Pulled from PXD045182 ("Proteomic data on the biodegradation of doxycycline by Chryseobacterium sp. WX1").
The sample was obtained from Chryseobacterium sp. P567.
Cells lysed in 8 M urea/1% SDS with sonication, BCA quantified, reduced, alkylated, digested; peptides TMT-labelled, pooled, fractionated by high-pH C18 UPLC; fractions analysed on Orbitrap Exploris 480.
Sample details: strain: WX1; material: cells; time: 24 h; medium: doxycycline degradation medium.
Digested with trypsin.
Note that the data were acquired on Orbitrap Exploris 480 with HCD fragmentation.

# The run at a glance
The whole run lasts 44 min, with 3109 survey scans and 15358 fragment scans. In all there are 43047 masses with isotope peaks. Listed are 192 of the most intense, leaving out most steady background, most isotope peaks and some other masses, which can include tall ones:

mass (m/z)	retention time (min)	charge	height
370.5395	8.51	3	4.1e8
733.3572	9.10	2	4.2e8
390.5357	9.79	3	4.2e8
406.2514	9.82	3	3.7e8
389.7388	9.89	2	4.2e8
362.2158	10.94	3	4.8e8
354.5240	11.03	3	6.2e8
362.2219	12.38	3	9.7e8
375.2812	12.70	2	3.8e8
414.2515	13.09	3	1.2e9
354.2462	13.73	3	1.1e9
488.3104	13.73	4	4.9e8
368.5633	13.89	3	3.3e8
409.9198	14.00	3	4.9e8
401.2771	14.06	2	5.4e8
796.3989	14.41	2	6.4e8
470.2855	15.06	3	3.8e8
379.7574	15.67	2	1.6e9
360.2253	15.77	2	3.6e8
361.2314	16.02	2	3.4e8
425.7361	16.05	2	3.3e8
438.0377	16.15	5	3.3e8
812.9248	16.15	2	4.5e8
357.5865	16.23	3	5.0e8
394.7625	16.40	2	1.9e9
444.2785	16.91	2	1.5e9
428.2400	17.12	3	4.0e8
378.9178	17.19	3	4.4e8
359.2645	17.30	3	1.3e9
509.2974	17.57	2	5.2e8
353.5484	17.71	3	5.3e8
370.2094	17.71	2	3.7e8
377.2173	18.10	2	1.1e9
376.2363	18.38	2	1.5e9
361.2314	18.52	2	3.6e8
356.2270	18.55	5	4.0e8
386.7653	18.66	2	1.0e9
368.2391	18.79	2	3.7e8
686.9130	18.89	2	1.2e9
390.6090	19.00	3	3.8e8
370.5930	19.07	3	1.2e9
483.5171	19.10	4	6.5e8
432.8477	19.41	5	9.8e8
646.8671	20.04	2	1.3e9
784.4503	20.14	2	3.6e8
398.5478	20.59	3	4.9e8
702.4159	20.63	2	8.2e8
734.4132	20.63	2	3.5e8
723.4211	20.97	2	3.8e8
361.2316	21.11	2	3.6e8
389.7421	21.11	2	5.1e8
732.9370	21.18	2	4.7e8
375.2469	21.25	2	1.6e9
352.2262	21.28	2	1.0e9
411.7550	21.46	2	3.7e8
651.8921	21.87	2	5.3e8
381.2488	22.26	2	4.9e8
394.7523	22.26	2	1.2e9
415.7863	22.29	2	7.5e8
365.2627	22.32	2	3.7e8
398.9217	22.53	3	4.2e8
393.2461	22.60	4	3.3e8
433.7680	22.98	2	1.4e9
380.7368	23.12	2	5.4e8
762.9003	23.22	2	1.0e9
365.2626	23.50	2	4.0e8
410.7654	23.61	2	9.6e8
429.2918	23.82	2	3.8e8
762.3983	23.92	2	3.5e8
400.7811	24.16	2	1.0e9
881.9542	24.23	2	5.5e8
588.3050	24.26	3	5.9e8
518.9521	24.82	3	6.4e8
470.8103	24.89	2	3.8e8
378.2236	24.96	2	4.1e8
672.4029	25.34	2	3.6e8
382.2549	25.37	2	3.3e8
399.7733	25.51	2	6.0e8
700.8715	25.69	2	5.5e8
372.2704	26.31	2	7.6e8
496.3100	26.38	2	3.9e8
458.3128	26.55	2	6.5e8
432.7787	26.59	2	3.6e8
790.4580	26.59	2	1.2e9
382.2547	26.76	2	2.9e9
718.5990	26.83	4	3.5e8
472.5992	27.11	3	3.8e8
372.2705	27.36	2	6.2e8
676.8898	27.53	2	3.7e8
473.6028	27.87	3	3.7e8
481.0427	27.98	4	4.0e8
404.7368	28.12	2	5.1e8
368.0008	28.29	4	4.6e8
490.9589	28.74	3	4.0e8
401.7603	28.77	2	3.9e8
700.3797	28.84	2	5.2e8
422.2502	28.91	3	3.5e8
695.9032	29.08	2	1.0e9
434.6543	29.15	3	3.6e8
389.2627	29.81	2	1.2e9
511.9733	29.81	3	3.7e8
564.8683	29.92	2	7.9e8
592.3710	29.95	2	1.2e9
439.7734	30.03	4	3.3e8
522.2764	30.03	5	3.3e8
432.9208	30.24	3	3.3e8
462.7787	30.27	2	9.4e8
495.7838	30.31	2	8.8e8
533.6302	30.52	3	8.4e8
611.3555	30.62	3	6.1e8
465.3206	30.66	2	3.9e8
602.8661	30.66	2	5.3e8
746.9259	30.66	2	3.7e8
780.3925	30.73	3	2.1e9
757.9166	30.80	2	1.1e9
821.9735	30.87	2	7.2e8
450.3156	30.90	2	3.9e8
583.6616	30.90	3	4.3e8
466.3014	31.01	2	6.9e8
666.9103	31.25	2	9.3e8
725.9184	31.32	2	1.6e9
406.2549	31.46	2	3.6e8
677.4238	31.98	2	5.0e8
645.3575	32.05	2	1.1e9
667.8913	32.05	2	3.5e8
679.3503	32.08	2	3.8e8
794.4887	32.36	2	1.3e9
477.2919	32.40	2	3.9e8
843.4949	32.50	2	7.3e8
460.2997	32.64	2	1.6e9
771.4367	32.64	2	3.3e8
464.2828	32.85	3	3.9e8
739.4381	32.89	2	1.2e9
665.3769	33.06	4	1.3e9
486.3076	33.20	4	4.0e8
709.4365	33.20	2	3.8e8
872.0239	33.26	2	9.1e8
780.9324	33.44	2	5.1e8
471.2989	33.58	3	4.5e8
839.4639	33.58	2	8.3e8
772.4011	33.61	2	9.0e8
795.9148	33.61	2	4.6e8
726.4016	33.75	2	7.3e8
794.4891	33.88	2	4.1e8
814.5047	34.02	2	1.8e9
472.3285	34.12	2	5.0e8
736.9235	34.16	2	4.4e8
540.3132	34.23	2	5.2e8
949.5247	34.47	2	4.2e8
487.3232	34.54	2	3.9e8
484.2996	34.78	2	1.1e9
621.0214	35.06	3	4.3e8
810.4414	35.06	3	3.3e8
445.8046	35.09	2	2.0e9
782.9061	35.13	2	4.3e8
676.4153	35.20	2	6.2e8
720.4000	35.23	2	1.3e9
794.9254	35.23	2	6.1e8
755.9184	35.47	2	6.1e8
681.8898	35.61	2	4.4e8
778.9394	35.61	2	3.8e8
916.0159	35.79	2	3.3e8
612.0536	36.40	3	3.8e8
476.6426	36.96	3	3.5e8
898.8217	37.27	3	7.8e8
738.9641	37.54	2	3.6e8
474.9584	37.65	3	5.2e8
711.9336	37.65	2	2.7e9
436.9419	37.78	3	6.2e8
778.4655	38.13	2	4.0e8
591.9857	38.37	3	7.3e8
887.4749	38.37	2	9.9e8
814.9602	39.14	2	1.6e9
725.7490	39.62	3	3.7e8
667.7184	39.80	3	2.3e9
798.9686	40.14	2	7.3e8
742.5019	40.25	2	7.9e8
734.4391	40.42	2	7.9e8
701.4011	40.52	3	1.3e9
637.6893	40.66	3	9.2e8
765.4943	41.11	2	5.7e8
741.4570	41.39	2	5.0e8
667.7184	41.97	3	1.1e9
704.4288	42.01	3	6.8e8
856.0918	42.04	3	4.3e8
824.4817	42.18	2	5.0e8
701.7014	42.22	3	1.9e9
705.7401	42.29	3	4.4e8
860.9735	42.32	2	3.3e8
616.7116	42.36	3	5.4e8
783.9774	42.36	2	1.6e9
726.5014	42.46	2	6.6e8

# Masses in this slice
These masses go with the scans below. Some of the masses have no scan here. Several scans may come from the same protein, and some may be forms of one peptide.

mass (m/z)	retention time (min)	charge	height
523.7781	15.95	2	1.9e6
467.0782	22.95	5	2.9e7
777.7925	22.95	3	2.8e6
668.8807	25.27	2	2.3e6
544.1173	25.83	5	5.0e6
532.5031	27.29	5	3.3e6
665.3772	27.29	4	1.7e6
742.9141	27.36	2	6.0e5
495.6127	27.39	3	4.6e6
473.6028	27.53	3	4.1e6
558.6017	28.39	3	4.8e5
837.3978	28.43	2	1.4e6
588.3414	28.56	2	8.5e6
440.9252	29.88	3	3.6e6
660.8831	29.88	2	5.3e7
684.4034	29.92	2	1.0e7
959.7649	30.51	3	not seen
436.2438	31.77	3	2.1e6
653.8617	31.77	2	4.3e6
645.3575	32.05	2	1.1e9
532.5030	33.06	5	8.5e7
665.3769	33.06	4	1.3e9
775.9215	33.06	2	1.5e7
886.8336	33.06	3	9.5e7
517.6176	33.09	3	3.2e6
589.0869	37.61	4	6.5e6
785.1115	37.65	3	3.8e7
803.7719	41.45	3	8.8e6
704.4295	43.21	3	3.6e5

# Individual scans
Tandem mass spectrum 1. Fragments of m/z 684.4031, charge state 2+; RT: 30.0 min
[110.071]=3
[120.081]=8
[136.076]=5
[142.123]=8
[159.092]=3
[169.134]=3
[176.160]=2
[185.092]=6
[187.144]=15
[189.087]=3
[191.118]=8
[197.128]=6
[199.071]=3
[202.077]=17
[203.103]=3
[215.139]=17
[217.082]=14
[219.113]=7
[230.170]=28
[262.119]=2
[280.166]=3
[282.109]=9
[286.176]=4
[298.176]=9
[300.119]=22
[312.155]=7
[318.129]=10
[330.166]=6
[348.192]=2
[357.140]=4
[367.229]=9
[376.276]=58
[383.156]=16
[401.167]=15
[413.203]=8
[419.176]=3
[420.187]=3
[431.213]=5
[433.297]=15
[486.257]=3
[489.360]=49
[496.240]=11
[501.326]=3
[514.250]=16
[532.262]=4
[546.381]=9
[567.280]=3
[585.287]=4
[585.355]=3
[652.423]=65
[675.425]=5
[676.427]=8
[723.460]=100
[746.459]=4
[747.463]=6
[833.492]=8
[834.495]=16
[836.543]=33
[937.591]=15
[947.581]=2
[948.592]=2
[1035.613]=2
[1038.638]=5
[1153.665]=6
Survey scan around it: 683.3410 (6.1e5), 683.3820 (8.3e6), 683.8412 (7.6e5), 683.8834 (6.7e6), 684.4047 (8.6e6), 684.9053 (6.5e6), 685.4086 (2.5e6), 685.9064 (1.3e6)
Ions assigned:
- y_1 +K[TMT6plex], 376.276
- y_2 +L, 489.360
- y_3 +Y, 652.423
- y_4 +A, 723.460
- y_5 +I, 836.543
- y_6 +T, 937.591
- y_7 +T, 1038.638
- y_8 +D, 1153.665
- b_2 +IT, 215.139
- b_3 +D, 330.166
- b_4 +T, 431.213
- b_5 +T, 532.262
- b_2-H2O, 197.128
- b_3-H2O, 312.155
- b_4-H2O, 413.203
- b_5-H2O, 514.250
- a_2, 187.144
- internal TT-H2O, 185.092
- internal TD-CO, 189.087
- internal TD-H2O, 199.071
- internal TT, 203.103
- internal TD, 217.082
- internal TIA, 286.176
- internal TDT-H2O, 300.119
- internal TDT, 318.129
- internal IAY, 348.192
- internal TDTT, 419.176
- Imm-Y, 136.076
- intact tag, 230.170
Top candidate: ITDTTIAYLK[TMT6plex]
How sure: 0.99
Source protein: Uroporphyrinogen decarboxylase (hemE, A0A0N0ZW07, Chryseobacterium indologenes)

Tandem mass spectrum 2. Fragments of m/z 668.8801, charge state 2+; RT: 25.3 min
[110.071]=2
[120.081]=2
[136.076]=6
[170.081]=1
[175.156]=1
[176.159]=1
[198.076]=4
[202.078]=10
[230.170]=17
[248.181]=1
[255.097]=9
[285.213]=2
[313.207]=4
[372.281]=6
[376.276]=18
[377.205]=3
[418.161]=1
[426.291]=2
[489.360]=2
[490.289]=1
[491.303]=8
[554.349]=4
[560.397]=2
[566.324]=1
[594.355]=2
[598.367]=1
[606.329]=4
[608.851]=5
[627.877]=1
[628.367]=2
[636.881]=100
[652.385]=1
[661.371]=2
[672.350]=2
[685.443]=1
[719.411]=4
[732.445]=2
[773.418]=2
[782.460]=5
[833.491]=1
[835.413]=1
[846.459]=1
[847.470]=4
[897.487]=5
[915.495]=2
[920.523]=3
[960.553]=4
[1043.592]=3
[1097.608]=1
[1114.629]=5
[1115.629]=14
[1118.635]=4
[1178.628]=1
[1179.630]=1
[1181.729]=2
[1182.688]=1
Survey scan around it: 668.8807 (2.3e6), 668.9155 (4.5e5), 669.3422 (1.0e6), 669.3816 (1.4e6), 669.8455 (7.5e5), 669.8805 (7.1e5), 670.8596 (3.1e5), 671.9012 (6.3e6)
Ions assigned:
- y_1 +K[TMT6plex], 376.276
- y_2 +D, 491.303
- y_3 +D, 606.329
- y_4 +I, 719.411
- y_5 +Q, 847.470
- y_6 +I, 960.553
- b_1 +[TMT6plex]-M[Oxidation], 377.205
- b_2 +I, 490.289
- b_5 +QID, 846.459
- b_2-CH4SO, 426.291
- b_3-CH4SO, 554.349
- b_5-CH4SO, 782.460
- b_6-CH4SO, 897.487
- p-CH4SO^2+, 636.881
- intact tag, 230.170
Top candidate: [TMT6plex]-M[Oxidation]IQIDDK[TMT6plex]
How sure: 0.99
Source protein: DUF3109 family protein (EU348_05565, A0A411DJZ9, Chryseobacterium indologenes)

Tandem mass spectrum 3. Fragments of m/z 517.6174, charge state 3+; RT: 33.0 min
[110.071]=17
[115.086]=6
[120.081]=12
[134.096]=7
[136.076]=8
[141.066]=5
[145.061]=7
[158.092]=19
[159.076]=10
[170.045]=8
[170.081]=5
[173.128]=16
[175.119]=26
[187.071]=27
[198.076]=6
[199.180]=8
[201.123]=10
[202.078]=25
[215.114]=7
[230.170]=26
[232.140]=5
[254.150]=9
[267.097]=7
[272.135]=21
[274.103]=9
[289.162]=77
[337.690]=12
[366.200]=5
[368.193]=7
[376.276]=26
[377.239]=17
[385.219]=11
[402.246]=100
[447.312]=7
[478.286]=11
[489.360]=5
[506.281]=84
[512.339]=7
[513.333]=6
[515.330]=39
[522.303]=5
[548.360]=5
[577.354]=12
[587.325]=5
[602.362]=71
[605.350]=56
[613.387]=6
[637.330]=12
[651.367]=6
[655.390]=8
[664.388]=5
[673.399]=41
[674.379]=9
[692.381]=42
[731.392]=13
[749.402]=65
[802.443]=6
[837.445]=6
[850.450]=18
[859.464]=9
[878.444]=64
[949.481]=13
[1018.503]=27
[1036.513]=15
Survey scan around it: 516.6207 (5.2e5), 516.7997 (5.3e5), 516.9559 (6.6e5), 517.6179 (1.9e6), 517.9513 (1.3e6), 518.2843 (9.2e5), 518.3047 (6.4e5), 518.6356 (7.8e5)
Ions assigned:
- y_1 +R, 175.119
- y_2 +G, 232.140
- y_3 +G, 289.162
- y_4 +I, 402.246
- y_5 +L, 515.330
- y_6 +S, 602.362
- y_7 +A, 673.399
- y_8 +E, 802.443
- y_9 +G, 859.464
- b_1 +[TMT6plex]-F, 377.239
- b_2 +E, 506.281
- b_3 +V, 605.350
- b_4 +S, 692.381
- b_5 +G, 749.402
- b_6 +E, 878.444
- b_7 +A, 949.481
- b_8 +S, 1036.513
- y_1-NH3, 158.092
- y_2-NH3, 215.114
- y_3-NH3, 272.135
- y_4-NH3, 385.219
- y_7-H2O, 655.390
- b_5-H2O, 731.392
- b_8-H2O, 1018.503
- a_2, 478.286
- a_3, 577.354
- a_4, 664.388
- a_6, 850.450
- internal AS-H2O, 141.066
- internal SG, 145.061
- internal AS, 159.076
- internal SL-CO, 173.128
- internal GE, 187.071
- internal SL, 201.123
- internal SGE, 274.103
- Imm-F, 120.081
- intact tag, 230.170
Top candidate: [TMT6plex]-FEVSGEASLIGGR
How sure: 0.99
Source protein: TonB-dependent receptor (EU348_11260, A0A411DN59, Chryseobacterium indologenes)

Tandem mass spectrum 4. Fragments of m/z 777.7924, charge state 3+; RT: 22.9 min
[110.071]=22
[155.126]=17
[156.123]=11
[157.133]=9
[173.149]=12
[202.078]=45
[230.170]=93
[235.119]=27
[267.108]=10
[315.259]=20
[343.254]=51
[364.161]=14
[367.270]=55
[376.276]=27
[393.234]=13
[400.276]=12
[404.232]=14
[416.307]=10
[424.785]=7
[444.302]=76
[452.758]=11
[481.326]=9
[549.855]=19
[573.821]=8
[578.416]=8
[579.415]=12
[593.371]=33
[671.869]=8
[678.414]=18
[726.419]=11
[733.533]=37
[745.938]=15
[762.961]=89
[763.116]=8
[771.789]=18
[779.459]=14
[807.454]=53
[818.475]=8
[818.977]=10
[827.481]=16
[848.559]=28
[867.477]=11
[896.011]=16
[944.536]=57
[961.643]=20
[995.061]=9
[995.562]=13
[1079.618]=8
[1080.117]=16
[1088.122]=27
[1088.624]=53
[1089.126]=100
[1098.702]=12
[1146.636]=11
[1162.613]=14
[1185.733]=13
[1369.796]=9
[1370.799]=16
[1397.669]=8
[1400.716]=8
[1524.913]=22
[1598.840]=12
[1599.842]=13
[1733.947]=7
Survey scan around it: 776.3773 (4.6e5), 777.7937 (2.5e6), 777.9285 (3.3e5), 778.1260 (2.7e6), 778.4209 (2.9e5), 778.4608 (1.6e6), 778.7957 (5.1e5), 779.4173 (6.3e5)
Ions assigned:
- y_1 +K[TMT6plex], 376.276
- y_2 +K[TMT6plex], 733.533
- y_2^2+, 367.270
- y_3 +D, 848.559
- y_3^2+, 424.785
- y_4 +I, 961.643
- y_4^2+, 481.326
- y_5 +H, 1098.702
- y_5^2+, 549.855
- y_6 +S, 1185.733
- y_6^2+, 593.371
- y_9 +PLE, 1524.913
- y_9^2+, 762.961
- y_10^2+ +E, 827.481
- y_11^2+ +H, 896.011
- y_12^2+ +P, 944.536
- y_13^2+ +T, 995.061
- b_1 +[TMT6plex]-L, 343.254
- b_2 +T, 444.302
- b_4 +PH, 678.414
- b_5 +E, 807.454
- b_5^2+, 404.232
- b_6^2+ +P, 452.758
- b_8 +LE, 1146.636
- b_8^2+, 573.821
- b_12, 1598.840
- y_10-H2O^2+, 818.475
- y_10-NH3^2+, 818.977
- a_1, 315.259
- a_2, 416.307
- a_5, 779.459
- p-H2O^3+, 771.789
- internal PH, 235.119
- internal HE, 267.108
- internal PHE, 364.161
- Imm-H, 110.071
- intact tag, 230.170
- y_13^2+ isotope, 995.562
- b_12 isotope, 1599.842
Top candidate: [TMT6plex]-LTPHEPLESHIDK[TMT6plex]K[TMT6plex]
How sure: 0.99
Source protein: Ribosome-associated translation inhibitor RaiA (EU348_02205, A0A411DI38, Chryseobacterium indologenes)

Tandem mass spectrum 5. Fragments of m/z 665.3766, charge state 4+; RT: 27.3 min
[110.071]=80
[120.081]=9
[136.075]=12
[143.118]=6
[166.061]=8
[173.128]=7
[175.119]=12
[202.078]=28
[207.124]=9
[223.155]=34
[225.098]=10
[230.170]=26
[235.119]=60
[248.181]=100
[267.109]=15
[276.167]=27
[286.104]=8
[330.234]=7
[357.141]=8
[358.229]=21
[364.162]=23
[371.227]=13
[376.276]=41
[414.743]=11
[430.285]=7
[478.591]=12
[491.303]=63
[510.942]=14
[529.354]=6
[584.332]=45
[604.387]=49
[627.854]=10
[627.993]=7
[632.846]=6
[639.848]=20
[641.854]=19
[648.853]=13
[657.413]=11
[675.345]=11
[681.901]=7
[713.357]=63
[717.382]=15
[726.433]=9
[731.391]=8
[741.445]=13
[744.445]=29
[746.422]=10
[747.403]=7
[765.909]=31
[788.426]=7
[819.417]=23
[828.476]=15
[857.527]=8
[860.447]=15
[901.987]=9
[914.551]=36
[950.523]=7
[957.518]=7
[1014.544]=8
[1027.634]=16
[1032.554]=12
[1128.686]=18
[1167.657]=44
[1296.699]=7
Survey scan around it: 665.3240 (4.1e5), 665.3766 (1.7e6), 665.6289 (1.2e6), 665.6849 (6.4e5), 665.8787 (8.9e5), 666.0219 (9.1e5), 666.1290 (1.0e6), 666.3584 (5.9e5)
Ions assigned:
- y_1 +K[TMT6plex], 376.276
- y_2 +D, 491.303
- y_3 +I, 604.387
- y_4 +H, 741.445
- y_4^2+, 371.227
- y_5 +S, 828.476
- y_5^2+, 414.743
- y_6 +E, 957.518
- y_8 +PL, 1167.657
- y_8^2+, 584.332
- y_9 +E, 1296.699
- y_9^2+, 648.853
- y_10^2+ +H, 717.382
- y_10^3+, 478.591
- y_11^2+ +P, 765.909
- y_11^3+, 510.942
- b_2 +[TMT6plex]-IS, 430.285
- b_3 +V, 529.354
- b_4 +Q, 657.413
- b_5 +S, 744.445
- b_6 +I, 857.527
- b_7 +G, 914.551
- b_8 +L, 1027.634
- b_9 +T, 1128.686
- b_11^2+ +PH, 681.901
- b_12^2+ +E, 746.422
- y_9-H2O^2+, 639.848
- b_5-H2O, 726.433
- b_16-H2O^2+, 950.523
- internal PH-CO, 207.124
- internal SH, 225.098
- internal PH, 235.119
- internal HE, 267.109
- internal PHE, 364.162
- Imm-H, 110.071
- intact tag, 230.170
Top candidate: [TMT6plex]-ISVQSIGLTPHEPLESHIDK[TMT6plex]
How sure: 0.99
Source protein: Ribosome-associated translation inhibitor RaiA (EU348_02205, A0A411DI38, Chryseobacterium indologenes)

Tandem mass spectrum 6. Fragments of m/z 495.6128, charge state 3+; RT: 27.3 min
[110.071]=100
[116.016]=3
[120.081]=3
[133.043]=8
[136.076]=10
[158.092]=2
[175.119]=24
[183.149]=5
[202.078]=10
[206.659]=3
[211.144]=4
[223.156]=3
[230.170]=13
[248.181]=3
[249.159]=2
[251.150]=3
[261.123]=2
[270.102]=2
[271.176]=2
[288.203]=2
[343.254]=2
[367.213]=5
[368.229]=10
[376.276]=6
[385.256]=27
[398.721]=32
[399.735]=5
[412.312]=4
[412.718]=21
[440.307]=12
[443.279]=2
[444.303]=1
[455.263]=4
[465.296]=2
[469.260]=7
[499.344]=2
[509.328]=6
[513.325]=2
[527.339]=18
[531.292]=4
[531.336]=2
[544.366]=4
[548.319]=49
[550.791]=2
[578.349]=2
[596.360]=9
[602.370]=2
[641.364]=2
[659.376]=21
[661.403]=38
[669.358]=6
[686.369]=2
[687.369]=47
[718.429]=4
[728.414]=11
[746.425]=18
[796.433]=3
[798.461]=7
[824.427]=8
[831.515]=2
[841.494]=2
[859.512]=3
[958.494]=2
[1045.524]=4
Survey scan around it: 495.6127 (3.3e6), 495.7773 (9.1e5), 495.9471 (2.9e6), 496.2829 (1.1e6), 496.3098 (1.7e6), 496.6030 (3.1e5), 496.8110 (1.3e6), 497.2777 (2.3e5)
Ions assigned:
- y_1 +R, 175.119
- y_2 +I, 288.203
- y_3 +P, 385.256
- y_4 +Y, 548.319
- y_5 +L, 661.403
- y_6 +H, 798.461
- y_6^2+, 399.735
- y_7 +C[Carbamidomethyl], 958.494
- y_8 +S, 1045.524
- b_2 +[TMT6plex]-PI, 440.307
- b_3 +S, 527.339
- b_4 +C[Carbamidomethyl], 687.369
- b_5 +H, 824.427
- b_5^2+, 412.718
- b_6^2+ +L, 469.260
- b_7^2+ +Y, 550.791
- y_1-NH3, 158.092
- y_2-NH3, 271.176
- y_3-NH3, 368.229
- y_4-NH3, 531.292
- b_3-H2O, 509.328
- b_4-H2O, 669.358
- a_2, 412.312
- a_3, 499.344
- a_4, 659.376
- a_5, 796.433
- internal PI-CO, 183.149
- internal PI, 211.144
- internal HL-CO, 223.156
- internal HL, 251.150
- internal YP, 261.123
- Imm-H, 110.071
- Imm-C(cam), 133.043
- Imm-Y, 136.076
- intact tag, 230.170
Top candidate: [TMT6plex]-PISC[Carbamidomethyl]HLYPIR
How sure: 0.99
Source protein: DUF3109 family protein (EU348_05565, A0A411DJZ9, Chryseobacterium indologenes)

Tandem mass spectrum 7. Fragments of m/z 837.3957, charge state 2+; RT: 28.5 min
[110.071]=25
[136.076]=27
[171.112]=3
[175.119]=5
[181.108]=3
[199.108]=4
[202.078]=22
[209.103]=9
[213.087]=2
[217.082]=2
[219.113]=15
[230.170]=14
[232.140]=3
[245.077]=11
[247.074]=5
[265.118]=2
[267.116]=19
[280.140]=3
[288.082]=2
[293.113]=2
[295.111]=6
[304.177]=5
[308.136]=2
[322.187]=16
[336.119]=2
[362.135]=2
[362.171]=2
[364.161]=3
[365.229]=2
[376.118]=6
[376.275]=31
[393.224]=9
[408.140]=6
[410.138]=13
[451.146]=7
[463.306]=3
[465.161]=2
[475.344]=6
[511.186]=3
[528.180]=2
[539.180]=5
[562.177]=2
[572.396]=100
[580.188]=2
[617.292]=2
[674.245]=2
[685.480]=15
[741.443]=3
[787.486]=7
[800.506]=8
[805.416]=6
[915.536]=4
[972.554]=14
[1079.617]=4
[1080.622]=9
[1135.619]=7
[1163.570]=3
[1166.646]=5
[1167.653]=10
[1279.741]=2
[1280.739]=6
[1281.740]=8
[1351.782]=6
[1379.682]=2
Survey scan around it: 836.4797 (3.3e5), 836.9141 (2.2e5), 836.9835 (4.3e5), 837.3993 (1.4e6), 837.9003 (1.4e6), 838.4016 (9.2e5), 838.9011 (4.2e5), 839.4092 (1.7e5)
Ions assigned:
- y_1 +K[TMT6plex], 376.275
- y_2 +V, 475.344
- y_3 +P, 572.396
- y_4 +I, 685.480
- y_5 +D, 800.506
- y_6 +D, 915.536
- y_7 +G, 972.554
- y_8 +Y, 1135.619
- y_10 +DE, 1379.682
- b_2 +YM, 295.111
- b_3 +D, 410.138
- b_4 +E, 539.180
- a_2, 267.116
- a_4, 511.186
- internal DE-CO, 217.082
- internal DE, 245.077
- internal MD, 247.074
- internal EY-CO, 265.118
- internal GDD, 288.082
- internal EY, 293.113
- internal YGD, 336.119
- internal MDE, 376.118
- internal DEY, 408.140
- internal YGDD, 451.146
- internal DEYG, 465.161
- Imm-Y, 136.076
- intact tag, 230.170
Top candidate: YMDEYGDDIPVK[TMT6plex]
How sure: 0.99
Source protein: Dihydroorotase (EU348_19890, A0A411DSK7, Chryseobacterium indologenes)

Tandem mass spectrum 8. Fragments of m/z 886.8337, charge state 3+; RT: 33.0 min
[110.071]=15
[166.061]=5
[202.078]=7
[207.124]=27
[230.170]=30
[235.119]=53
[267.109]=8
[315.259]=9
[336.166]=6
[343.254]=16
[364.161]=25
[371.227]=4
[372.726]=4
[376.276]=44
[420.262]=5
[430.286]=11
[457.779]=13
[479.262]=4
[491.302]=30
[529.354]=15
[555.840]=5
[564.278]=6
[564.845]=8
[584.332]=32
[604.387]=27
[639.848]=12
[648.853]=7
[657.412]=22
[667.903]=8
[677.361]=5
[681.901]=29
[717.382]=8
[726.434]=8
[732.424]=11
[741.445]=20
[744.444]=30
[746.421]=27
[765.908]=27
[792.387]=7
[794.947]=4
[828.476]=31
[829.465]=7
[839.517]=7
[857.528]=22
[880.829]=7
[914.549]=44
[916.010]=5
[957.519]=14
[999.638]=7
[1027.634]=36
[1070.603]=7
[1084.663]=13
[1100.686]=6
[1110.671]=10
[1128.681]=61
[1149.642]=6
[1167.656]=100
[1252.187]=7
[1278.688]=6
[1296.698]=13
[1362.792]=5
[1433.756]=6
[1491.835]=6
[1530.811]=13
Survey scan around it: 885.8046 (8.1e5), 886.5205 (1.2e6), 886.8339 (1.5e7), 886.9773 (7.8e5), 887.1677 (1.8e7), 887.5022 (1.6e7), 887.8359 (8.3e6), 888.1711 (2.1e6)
The same neutral mass as scan 5, at another charge, but 6 min later. Recurring here: that scan's y_5, y_6, y_8, y_8^2+, y_9, y_9^2+, y_10^2+ and y_11^2+.
Ions assigned:
- y_1 +K[TMT6plex], 376.276
- y_2 +D, 491.302
- y_3 +I, 604.387
- y_4 +H, 741.445
- y_4^2+, 371.227
- y_5 +S, 828.476
- y_6 +E, 957.519
- y_6^2+, 479.262
- y_7 +L, 1070.603
- y_8 +P, 1167.656
- y_8^2+, 584.332
- y_9 +E, 1296.698
- y_9^2+, 648.853
- y_10 +H, 1433.756
- y_10^2+, 717.382
- y_11 +P, 1530.811
- y_11^2+, 765.908
- b_1 +[TMT6plex]-I, 343.254
- b_2 +S, 430.286
- b_3 +V, 529.354
- b_4 +Q, 657.412
- b_5 +S, 744.444
- b_6 +I, 857.528
- b_7 +G, 914.549
- b_8 +L, 1027.634
- b_9 +T, 1128.681
- b_11 +PH, 1362.792
- b_11^2+, 681.901
- b_12 +E, 1491.835
- b_12^2+, 746.421
- b_13^2+ +P, 794.947
- b_15^2+ +LE, 916.010
- y_8-H2O, 1149.642
- y_9-H2O, 1278.688
- y_9-H2O^2+, 639.848
- b_5-H2O, 726.434
- b_6-H2O, 839.517
- b_9-H2O, 1110.671
- a_1, 315.259
- a_8, 999.638
- a_9, 1100.686
- p-H2O^3+, 880.829
- internal PH-CO, 207.124
- internal PH, 235.119
- internal HE, 267.109
- internal TPH, 336.166
- internal PHE, 364.161
- internal PLESH, 564.278
- internal PLESHI, 677.361
- Imm-H, 110.071
- intact tag, 230.170
Top candidate: [TMT6plex]-ISVQSIGLTPHEPLESHIDK[TMT6plex]
How sure: 0.99
Source protein: Ribosome-associated translation inhibitor RaiA (EU348_02205, A0A411DI38, Chryseobacterium indologenes)

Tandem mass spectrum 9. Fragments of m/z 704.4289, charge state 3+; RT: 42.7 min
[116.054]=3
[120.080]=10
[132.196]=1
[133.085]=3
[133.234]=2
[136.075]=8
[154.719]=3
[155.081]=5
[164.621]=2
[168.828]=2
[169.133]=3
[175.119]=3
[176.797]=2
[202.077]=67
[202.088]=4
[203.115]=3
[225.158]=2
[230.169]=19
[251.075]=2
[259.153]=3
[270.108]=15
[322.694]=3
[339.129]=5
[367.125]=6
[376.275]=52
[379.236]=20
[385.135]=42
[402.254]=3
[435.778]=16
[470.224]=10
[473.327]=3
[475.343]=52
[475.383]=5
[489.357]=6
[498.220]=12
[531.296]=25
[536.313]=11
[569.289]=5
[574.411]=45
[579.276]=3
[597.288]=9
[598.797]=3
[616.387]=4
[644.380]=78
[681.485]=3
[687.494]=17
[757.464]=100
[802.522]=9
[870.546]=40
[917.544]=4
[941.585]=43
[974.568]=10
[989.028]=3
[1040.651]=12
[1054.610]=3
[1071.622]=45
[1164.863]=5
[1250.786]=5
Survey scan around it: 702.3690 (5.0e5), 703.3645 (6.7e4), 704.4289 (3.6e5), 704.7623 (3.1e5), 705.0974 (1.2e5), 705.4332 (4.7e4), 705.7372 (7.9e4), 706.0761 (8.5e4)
Ions assigned:
- y_1 +K[TMT6plex], 376.275
- y_2 +V, 475.343
- y_3 +V, 574.411
- y_4 +I, 687.494
- y_5 +D, 802.522
- y_6 +D, 917.544
- y_7 +G, 974.568
- y_8 +P, 1071.622
- y_8^2+, 536.313
- b_2 +[TMT6plex]-TA, 402.254
- b_3 +E, 531.296
- b_4 +I, 644.380
- b_5 +I, 757.464
- b_6 +L, 870.546
- b_7 +A, 941.585
- b_8 +V, 1040.651
- a_4, 616.387
- internal PG, 155.081
- internal PGD, 270.108
- internal PGDD, 385.135
- internal PGDDI, 498.220
- internal PGDDIV, 597.288
- intact tag, 230.169
Top candidate: [TMT6plex]-TAEIILAVPGDDIVVK[TMT6plex]
How sure: 0.99
Source protein: Ribosome-associated translation inhibitor RaiA (EU348_02205, A0A411DI38, Chryseobacterium indologenes)

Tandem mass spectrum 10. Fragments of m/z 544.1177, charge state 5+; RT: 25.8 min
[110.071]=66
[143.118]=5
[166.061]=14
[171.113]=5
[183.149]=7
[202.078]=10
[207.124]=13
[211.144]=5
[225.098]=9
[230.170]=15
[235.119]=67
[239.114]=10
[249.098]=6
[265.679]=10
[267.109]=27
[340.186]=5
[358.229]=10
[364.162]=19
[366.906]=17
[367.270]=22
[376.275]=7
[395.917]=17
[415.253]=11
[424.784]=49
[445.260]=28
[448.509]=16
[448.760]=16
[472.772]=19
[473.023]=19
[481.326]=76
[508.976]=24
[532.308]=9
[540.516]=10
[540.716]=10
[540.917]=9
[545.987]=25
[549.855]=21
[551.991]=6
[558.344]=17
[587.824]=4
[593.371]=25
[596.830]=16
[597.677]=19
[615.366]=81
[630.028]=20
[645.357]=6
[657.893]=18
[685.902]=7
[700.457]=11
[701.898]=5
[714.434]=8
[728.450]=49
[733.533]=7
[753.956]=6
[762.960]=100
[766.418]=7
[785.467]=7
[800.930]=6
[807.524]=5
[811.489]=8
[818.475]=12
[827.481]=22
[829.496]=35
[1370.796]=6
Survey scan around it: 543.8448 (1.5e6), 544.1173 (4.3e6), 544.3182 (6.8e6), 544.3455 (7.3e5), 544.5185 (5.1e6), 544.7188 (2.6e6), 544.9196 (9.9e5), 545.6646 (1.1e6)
Compared with scan 4, the neutral mass is about 385.20 Da heavier. Recurring here: that scan's y_2, y_2^2+, y_3^2+, y_4^2+, y_5^2+, y_6^2+, y_9^2+ and y_10^2+. Shifted by that mass, divided by the ion's charge: that scan's b_1 to 728.450 (b_5 here), b_2 to 829.496 (b_6 here), b_5^2+ to 596.830 (b_9^2+ here), b_6^2+ to 645.357 (b_10^2+ here), b_8^2+ to 766.418 (b_12^2+ here).
Ions assigned:
- y_1 +K[TMT6plex], 376.275
- y_2 +K[TMT6plex], 733.533
- y_2^2+, 367.270
- y_3^2+ +D, 424.784
- y_4^2+ +I, 481.326
- y_5^2+ +H, 549.855
- y_5^3+, 366.906
- y_6^2+ +S, 593.371
- y_6^3+, 395.917
- y_7^2+ +E, 657.893
- y_8^2+ +L, 714.434
- y_9^2+ +P, 762.960
- y_9^3+, 508.976
- y_10^2+ +E, 827.481
- y_10^3+, 551.991
- y_11^3+ +H, 597.677
- y_12^3+ +P, 630.028
- b_1 +[TMT6plex]-Q, 358.229
- b_2 +S, 445.260
- b_3 +I, 558.344
- b_4 +G, 615.366
- b_5 +L, 728.450
- b_6 +T, 829.496
- b_8^2+ +PH, 532.308
- b_9^2+ +E, 596.830
- b_10^2+ +P, 645.357
- b_11^2+ +L, 701.898
- b_12^2+ +E, 766.418
- y_9-H2O^2+, 753.956
- y_10-H2O^2+, 818.475
- b_6-H2O, 811.489
- b_9-H2O^2+, 587.824
- b_13-H2O^2+, 800.930
- a_5, 700.457
- p-H2O^5+, 540.516
- p-NH3^5+, 540.716
- internal IG-CO, 143.118
- internal IG, 171.113
- internal PL-CO, 183.149
- internal PH-CO, 207.124
- internal PL, 211.144
- internal SH, 225.098
- internal PH, 235.119
- internal HE-CO, 239.114
- internal HE-H2O, 249.098
- internal HE, 267.109
- internal EPL, 340.186
- internal PHE, 364.162
- Imm-H, 110.071
- intact tag, 230.170
- p-NH3^5+ isotope, 540.917
Top candidate: [TMT6plex]-QSIGLTPHEPLESHIDK[TMT6plex]K[TMT6plex]
How sure: 0.99
Source protein: Ribosome-associated translation inhibitor RaiA (EU348_02205, A0A411DI38, Chryseobacterium indologenes)

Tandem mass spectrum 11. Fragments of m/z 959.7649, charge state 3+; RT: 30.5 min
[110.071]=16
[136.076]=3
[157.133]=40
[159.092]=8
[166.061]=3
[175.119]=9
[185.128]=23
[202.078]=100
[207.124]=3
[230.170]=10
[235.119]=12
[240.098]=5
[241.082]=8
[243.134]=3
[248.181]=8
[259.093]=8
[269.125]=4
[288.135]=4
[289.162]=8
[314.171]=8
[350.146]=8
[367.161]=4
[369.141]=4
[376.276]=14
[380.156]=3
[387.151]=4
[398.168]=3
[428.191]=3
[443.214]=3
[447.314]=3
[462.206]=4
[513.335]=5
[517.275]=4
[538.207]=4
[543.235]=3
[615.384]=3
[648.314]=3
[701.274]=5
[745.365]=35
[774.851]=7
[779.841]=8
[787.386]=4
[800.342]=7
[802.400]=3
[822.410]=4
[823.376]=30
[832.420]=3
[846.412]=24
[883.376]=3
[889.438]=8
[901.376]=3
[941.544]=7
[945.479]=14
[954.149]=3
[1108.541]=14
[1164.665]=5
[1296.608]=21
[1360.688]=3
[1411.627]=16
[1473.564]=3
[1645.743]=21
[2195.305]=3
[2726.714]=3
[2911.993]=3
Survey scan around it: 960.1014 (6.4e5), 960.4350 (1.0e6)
Ions assigned:
- y_1 +R, 175.119
- y_2 +N, 289.162
- y_4 +VE, 517.275
- y_5 +M, 648.314
- y_6 +P, 745.365
- y_7 +T, 846.412
- y_8 +V, 945.479
- y_9 +Y, 1108.541
- y_11 +GM, 1296.608
- y_12 +D, 1411.627
- y_13^2+ +H, 774.851
- y_14 +P, 1645.743
- y_14^2+, 823.376
- b_2 +AL, 185.128
- b_3 +E, 314.171
- b_4 +E, 443.214
- a_2, 157.133
- internal PH-CO, 207.124
- internal PH, 235.119
- internal EE-H2O, 241.082
- internal LE, 243.134
- internal EE, 259.093
- internal TW, 288.135
- internal DPH, 350.146
- internal EEQ-H2O, 369.141
- internal EEQ, 387.151
- internal PHDGM, 538.207
- internal PHDGMY, 701.274
- Imm-H, 110.071
- Imm-Y, 136.076
- Imm-W, 159.092
Top candidate: ALEEQGTWTTDPHDGMYVTPMVENR
How sure: 0.99
Source protein: DUF3109 family protein (EU348_05565, A0A411DJZ9, Chryseobacterium indologenes)

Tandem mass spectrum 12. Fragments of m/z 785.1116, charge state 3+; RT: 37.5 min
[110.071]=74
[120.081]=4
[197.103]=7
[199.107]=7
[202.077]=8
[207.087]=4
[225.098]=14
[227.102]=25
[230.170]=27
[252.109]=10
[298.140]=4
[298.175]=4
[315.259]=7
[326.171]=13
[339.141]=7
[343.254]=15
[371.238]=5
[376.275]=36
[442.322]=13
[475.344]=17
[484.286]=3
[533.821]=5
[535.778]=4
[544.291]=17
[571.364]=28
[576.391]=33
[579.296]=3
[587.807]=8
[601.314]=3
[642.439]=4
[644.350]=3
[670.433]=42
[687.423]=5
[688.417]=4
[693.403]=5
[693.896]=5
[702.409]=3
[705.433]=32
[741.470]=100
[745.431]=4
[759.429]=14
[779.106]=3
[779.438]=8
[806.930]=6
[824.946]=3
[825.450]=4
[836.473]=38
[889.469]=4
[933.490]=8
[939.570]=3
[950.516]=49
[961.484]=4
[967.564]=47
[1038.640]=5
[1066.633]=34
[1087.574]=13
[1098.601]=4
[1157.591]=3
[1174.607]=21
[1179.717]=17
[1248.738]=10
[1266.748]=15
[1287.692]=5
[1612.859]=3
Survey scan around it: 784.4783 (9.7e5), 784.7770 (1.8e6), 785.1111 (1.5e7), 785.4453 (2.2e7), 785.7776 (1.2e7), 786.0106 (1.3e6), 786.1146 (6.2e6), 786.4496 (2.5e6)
Ions assigned:
- y_1 +K[TMT6plex], 376.275
- y_2 +V, 475.344
- y_3 +T, 576.391
- y_4 +E, 705.433
- y_5 +M, 836.473
- y_6 +N, 950.516
- y_7 +H, 1087.574
- y_7^2+, 544.291
- y_8 +S, 1174.607
- y_8^2+, 587.807
- y_9 +I, 1287.692
- y_9^2+, 644.350
- y_12 +PEV, 1612.859
- y_12^2+, 806.930
- b_1 +[TMT6plex]-L, 343.254
- b_2 +V, 442.322
- b_3 +E, 571.364
- b_4 +V, 670.433
- b_5 +A, 741.470
- b_7 +PE, 967.564
- b_8 +V, 1066.633
- b_9 +I, 1179.717
- b_10 +S, 1266.748
- b_11^2+ +H, 702.409
- b_12^2+ +N, 759.429
- b_13^2+ +M, 824.946
- b_14^2+ +E, 889.469
- y_4-H2O, 687.423
- y_6-NH3, 933.490
- y_7-NH3^2+, 535.778
- y_8-NH3, 1157.591
- y_8-NH3^2+, 579.296
- b_10-H2O, 1248.738
- b_11-H2O^2+, 693.403
- a_1, 315.259
- a_4, 642.439
- a_7, 939.570
- a_8, 1038.640
- p-H2O^3+, 779.106
- p-NH3^3+, 779.438
- internal SH-CO, 197.103
- internal PE-CO, 199.107
- internal SH-H2O, 207.087
- internal SH, 225.098
- internal PE, 227.102
- internal HN, 252.109
- internal APE, 298.140
- internal PEV, 326.171
- internal SHN, 339.141
- Imm-H, 110.071
- intact tag, 230.170
- b_13^2+ isotope, 825.450
Top candidate: [TMT6plex]-LVEVAPEVISHNMETVK[TMT6plex]
How sure: 0.99
Source protein: Lipoyl synthase (lipA, A0A1Z3VXC1, Chryseobacterium indologenes)

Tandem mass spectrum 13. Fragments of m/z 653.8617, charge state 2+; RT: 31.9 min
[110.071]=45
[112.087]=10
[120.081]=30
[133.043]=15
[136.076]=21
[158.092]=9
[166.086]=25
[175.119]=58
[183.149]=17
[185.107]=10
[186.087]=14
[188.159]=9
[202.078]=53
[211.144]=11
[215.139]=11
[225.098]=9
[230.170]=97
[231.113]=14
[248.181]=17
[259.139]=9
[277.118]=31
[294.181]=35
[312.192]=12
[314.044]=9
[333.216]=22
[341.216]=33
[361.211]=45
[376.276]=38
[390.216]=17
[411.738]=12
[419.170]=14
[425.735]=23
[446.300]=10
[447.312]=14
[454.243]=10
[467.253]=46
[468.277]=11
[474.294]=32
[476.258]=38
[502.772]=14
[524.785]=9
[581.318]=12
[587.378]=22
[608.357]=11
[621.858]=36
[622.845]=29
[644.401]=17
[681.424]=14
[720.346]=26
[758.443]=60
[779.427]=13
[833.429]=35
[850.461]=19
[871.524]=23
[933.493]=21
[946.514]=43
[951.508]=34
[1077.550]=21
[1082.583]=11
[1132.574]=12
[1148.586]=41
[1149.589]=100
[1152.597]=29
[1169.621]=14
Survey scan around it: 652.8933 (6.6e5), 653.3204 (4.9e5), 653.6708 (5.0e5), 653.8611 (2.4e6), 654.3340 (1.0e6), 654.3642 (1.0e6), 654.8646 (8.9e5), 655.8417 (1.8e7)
Ions assigned:
- y_1 +R, 175.119
- y_6, 720.346
- y_7 +L, 833.429
- y_8 +I, 946.514
- b_1 +[TMT6plex]-M, 361.211
- b_2 +I, 474.294
- b_3 +L, 587.378
- b_4 +G, 644.401
- b_5 +N, 758.443
- b_6 +I, 871.524
- y_1-NH3, 158.092
- y_2-NH3, 259.139
- y_3-NH3, 419.170
- a_1, 333.216
- a_2, 446.300
- Imm-R-NH3, 112.087
- Imm-C(cam), 133.043
- intact tag, 230.170
Top candidate: [TMT6plex]-MILGNIC[Carbamidomethyl]TR
How sure: 0.99
Source protein: Lipoyl synthase (lipA, A0A1Z3VXC1, Chryseobacterium indologenes)

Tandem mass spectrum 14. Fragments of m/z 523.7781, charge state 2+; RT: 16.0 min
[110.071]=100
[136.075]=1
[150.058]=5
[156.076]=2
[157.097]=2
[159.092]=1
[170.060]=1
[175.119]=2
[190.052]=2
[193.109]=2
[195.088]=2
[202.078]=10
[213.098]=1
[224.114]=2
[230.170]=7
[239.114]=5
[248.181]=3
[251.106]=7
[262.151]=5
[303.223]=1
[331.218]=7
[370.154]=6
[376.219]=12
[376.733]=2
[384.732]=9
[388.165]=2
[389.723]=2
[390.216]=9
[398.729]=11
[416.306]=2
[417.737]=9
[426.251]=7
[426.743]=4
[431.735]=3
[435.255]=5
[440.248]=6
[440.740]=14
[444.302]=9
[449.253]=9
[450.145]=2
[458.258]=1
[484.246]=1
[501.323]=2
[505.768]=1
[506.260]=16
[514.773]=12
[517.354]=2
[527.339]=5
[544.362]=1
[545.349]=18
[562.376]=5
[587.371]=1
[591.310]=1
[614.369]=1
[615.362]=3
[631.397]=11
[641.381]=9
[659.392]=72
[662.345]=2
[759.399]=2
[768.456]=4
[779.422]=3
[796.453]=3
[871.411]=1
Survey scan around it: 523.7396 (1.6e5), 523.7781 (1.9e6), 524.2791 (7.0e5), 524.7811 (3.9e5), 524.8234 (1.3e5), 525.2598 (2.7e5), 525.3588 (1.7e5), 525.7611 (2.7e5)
Ions assigned:
- y_1 +M, 150.058
- y_2 +T, 251.106
- y_3 +H, 388.165
- b_1 +[TMT6plex]-T, 331.218
- b_2 +L, 444.302
- b_3 +T, 545.349
- b_4 +N, 659.392
- b_5 +H, 796.453
- b_5^2+, 398.729
- b_6^2+ +T, 449.253
- y_3-H2O, 370.154
- b_3-H2O, 527.339
- b_4-H2O, 641.381
- b_5-NH3, 779.422
- b_5-H2O^2+, 389.723
- b_5-NH3^2+, 390.216
- b_6-H2O^2+, 440.248
- b_6-NH3^2+, 440.740
- a_1, 303.223
- a_2, 416.306
- a_3, 517.354
- a_4, 631.397
- a_5, 768.456
- p-H2O^2+, 514.773
- internal HT, 239.114
- Imm-H, 110.071
- intact tag, 230.170
Top candidate: [TMT6plex]-TLTNHTM
How sure: 0.98
Source protein: Uroporphyrinogen decarboxylase (hemE, A0A0N0ZW07, Chryseobacterium indologenes)

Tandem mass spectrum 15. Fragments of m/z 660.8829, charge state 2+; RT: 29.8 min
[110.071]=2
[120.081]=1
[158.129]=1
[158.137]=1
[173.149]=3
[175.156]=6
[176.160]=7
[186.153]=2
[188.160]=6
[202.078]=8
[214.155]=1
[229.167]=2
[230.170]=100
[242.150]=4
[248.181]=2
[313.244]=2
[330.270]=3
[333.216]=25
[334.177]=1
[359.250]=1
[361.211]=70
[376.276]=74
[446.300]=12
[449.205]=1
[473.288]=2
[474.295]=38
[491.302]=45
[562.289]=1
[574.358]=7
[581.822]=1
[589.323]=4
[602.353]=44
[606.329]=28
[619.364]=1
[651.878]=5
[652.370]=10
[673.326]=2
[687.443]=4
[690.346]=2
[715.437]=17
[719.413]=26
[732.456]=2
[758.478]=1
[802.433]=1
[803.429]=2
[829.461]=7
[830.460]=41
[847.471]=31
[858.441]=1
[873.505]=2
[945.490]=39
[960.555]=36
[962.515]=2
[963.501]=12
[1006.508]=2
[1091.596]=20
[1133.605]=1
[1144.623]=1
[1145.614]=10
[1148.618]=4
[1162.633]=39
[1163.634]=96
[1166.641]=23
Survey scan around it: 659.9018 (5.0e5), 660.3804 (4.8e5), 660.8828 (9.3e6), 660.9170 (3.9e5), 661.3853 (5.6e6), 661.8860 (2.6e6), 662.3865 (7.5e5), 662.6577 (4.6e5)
Relative to scan 2, the neutral mass is about 15.99 Da lighter. The peaks in common include that scan's y_1, y_2, y_3, y_4, y_5 and y_6. Shifted by that mass: scan 2's b_1 to 361.211, b_2 to 474.295, b_5 to 830.460.
Ions assigned:
- y_1 +K[TMT6plex], 376.276
- y_2 +D, 491.302
- y_3 +D, 606.329
- y_4 +I, 719.413
- y_5 +Q, 847.471
- y_6 +I, 960.555
- b_1 +[TMT6plex]-M, 361.211
- b_2 +I, 474.295
- b_3 +Q, 602.353
- b_4 +I, 715.437
- b_5 +D, 830.460
- b_6 +D, 945.490
- y_1-NH3, 359.250
- y_2-H2O, 473.288
- y_5-H2O, 829.461
- a_1, 333.216
- a_2, 446.300
- a_3, 574.358
- a_4, 687.443
- p-H2O^2+, 651.878
- p-NH3^2+, 652.370
- internal IQ-CO, 214.155
- internal IQ, 242.150
- intact tag, 230.170
Top candidate: [TMT6plex]-MIQIDDK[TMT6plex]
How sure: 0.99
Source protein: DUF3109 family protein (EU348_05565, A0A411DJZ9, Chryseobacterium indologenes)

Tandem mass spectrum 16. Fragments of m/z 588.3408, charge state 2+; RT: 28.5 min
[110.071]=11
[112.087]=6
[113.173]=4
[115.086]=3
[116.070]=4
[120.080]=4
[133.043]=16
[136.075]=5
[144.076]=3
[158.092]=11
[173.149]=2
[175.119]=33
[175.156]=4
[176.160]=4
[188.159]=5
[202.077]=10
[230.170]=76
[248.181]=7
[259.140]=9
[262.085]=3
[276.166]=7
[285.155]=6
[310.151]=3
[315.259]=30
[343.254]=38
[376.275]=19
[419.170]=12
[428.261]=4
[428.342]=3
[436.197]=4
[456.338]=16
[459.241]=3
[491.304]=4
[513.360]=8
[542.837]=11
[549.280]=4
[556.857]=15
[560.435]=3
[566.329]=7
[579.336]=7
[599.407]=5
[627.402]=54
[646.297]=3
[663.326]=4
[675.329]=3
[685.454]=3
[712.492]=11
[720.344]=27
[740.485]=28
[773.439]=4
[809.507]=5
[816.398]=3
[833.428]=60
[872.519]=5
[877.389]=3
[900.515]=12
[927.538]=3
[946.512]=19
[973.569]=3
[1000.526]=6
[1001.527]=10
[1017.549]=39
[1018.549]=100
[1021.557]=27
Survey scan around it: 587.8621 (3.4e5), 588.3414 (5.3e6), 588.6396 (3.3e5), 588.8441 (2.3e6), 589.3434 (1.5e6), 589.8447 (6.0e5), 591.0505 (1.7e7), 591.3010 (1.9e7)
Against scan 13, this peptide measures about 131.04 Da lighter. The peaks in common include scan 13's y_1, y_6 and y_7. Moved by the same mass: that scan's b_2 to 343.254 (b_1 here), b_3 to 456.338 (b_2 here), b_4 to 513.360 (b_3 here), b_5 to 627.402 (b_4 here), b_6 to 740.485 (b_5 here).
Ions assigned:
- y_1 +R, 175.119
- y_2 +T, 276.166
- y_3 +C[Carbamidomethyl], 436.197
- y_4 +I, 549.280
- y_5 +N, 663.326
- y_6 +G, 720.344
- y_7 +L, 833.428
- b_1 +[TMT6plex]-I, 343.254
- b_2 +L, 456.338
- b_3 +G, 513.360
- b_4 +N, 627.402
- b_5 +I, 740.485
- b_6 +C[Carbamidomethyl], 900.515
- y_1-NH3, 158.092
- y_2-NH3, 259.140
- y_3-NH3, 419.170
- y_5-NH3, 646.297
- y_7-NH3, 816.398
- a_1, 315.259
- a_2, 428.342
- a_4, 599.407
- a_5, 712.492
- a_6, 872.519
- p-H2O^2+, 579.336
- internal C[Carbamidomethyl]T, 262.085
- internal LGN, 285.155
- Imm-R-NH3, 112.087
- Imm-C(cam), 133.043
- intact tag, 230.170
Top candidate: [TMT6plex]-ILGNIC[Carbamidomethyl]TR
How sure: 0.99
Source protein: Lipoyl synthase (lipA, A0A1Z3VXC1, Chryseobacterium indologenes)

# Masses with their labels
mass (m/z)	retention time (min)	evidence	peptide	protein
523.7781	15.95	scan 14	[TMT6plex]-TLTNHTM	hemE
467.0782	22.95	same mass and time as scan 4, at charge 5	[TMT6plex]-LTPHEPLESHIDK[TMT6plex]K[TMT6plex]	Ribosome-associated translation inhibitor RaiA (A0A411DI38)
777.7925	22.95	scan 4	[TMT6plex]-LTPHEPLESHIDK[TMT6plex]K[TMT6plex]	Ribosome-associated translation inhibitor RaiA (A0A411DI38)
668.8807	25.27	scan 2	[TMT6plex]-M[Oxidation]IQIDDK[TMT6plex]	DUF3109 family protein (A0A411DJZ9)
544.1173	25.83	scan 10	[TMT6plex]-QSIGLTPHEPLESHIDK[TMT6plex]K[TMT6plex]	Ribosome-associated translation inhibitor RaiA (A0A411DI38)
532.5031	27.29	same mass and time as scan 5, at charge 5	[TMT6plex]-ISVQSIGLTPHEPLESHIDK[TMT6plex]	Ribosome-associated translation inhibitor RaiA (A0A411DI38)
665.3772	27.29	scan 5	[TMT6plex]-ISVQSIGLTPHEPLESHIDK[TMT6plex]	Ribosome-associated translation inhibitor RaiA (A0A411DI38)
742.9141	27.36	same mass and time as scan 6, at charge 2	[TMT6plex]-PISC[Carbamidomethyl]HLYPIR	DUF3109 family protein (A0A411DJZ9)
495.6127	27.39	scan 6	[TMT6plex]-PISC[Carbamidomethyl]HLYPIR	DUF3109 family protein (A0A411DJZ9)
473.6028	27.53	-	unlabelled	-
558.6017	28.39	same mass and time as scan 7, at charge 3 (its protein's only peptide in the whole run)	YMDEYGDDIPVK[TMT6plex]	Dihydroorotase (A0A411DSK7) (rests on one peptide)
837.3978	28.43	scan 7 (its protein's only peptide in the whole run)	YMDEYGDDIPVK[TMT6plex]	Dihydroorotase (A0A411DSK7) (rests on one peptide)
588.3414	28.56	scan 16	[TMT6plex]-ILGNIC[Carbamidomethyl]TR	lipA
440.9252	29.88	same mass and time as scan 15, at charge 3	[TMT6plex]-MIQIDDK[TMT6plex]	DUF3109 family protein (A0A411DJZ9)
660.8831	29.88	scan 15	[TMT6plex]-MIQIDDK[TMT6plex]	DUF3109 family protein (A0A411DJZ9)
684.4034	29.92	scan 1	ITDTTIAYLK[TMT6plex]	hemE
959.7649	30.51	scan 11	ALEEQGTWTTDPHDGMYVTPMVENR	DUF3109 family protein (A0A411DJZ9)
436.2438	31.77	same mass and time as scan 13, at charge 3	[TMT6plex]-MILGNIC[Carbamidomethyl]TR	lipA
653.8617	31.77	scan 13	[TMT6plex]-MILGNIC[Carbamidomethyl]TR	lipA
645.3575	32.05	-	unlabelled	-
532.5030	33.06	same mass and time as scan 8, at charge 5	[TMT6plex]-ISVQSIGLTPHEPLESHIDK[TMT6plex]	Ribosome-associated translation inhibitor RaiA (A0A411DI38)
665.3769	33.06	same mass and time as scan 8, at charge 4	[TMT6plex]-ISVQSIGLTPHEPLESHIDK[TMT6plex]	Ribosome-associated translation inhibitor RaiA (A0A411DI38)
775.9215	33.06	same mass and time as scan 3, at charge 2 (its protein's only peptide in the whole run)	[TMT6plex]-FEVSGEASLIGGR	TonB-dependent receptor (A0A411DN59) (rests on one peptide)
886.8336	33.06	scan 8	[TMT6plex]-ISVQSIGLTPHEPLESHIDK[TMT6plex]	Ribosome-associated translation inhibitor RaiA (A0A411DI38)
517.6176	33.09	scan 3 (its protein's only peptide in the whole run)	[TMT6plex]-FEVSGEASLIGGR	TonB-dependent receptor (A0A411DN59) (rests on one peptide)
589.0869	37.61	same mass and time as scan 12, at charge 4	[TMT6plex]-LVEVAPEVISHNMETVK[TMT6plex]	lipA
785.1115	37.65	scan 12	[TMT6plex]-LVEVAPEVISHNMETVK[TMT6plex]	lipA
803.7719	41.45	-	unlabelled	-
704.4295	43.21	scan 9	[TMT6plex]-TAEIILAVPGDDIVVK[TMT6plex]	Ribosome-associated translation inhibitor RaiA (A0A411DI38)

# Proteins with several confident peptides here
- Scans 1 and 14: 2 peptides of Uroporphyrinogen decarboxylase (hemE, A0A0N0ZW07, Chryseobacterium indologenes). These scans cover residues 182-191 and 272-278 of its 345 residues.
- Scans 2, 6, 11 and 15: 3 peptides of DUF3109 family protein (EU348_05565, A0A411DJZ9, Chryseobacterium indologenes). These scans cover residues 1-7, 65-89 and 120-129 of its 194 residues.
- Scans 4, 5, 8, 9 and 10: 4 peptides of Ribosome-associated translation inhibitor RaiA (EU348_02205, A0A411DI38, Chryseobacterium indologenes). These scans cover residues 3-23 and 53-68 of its 96 residues.
- Scans 12, 13 and 16: 3 peptides of Lipoyl synthase (lipA, A0A1Z3VXC1, Chryseobacterium indologenes). These scans cover residues 62-70 and 156-172 of its 288 residues.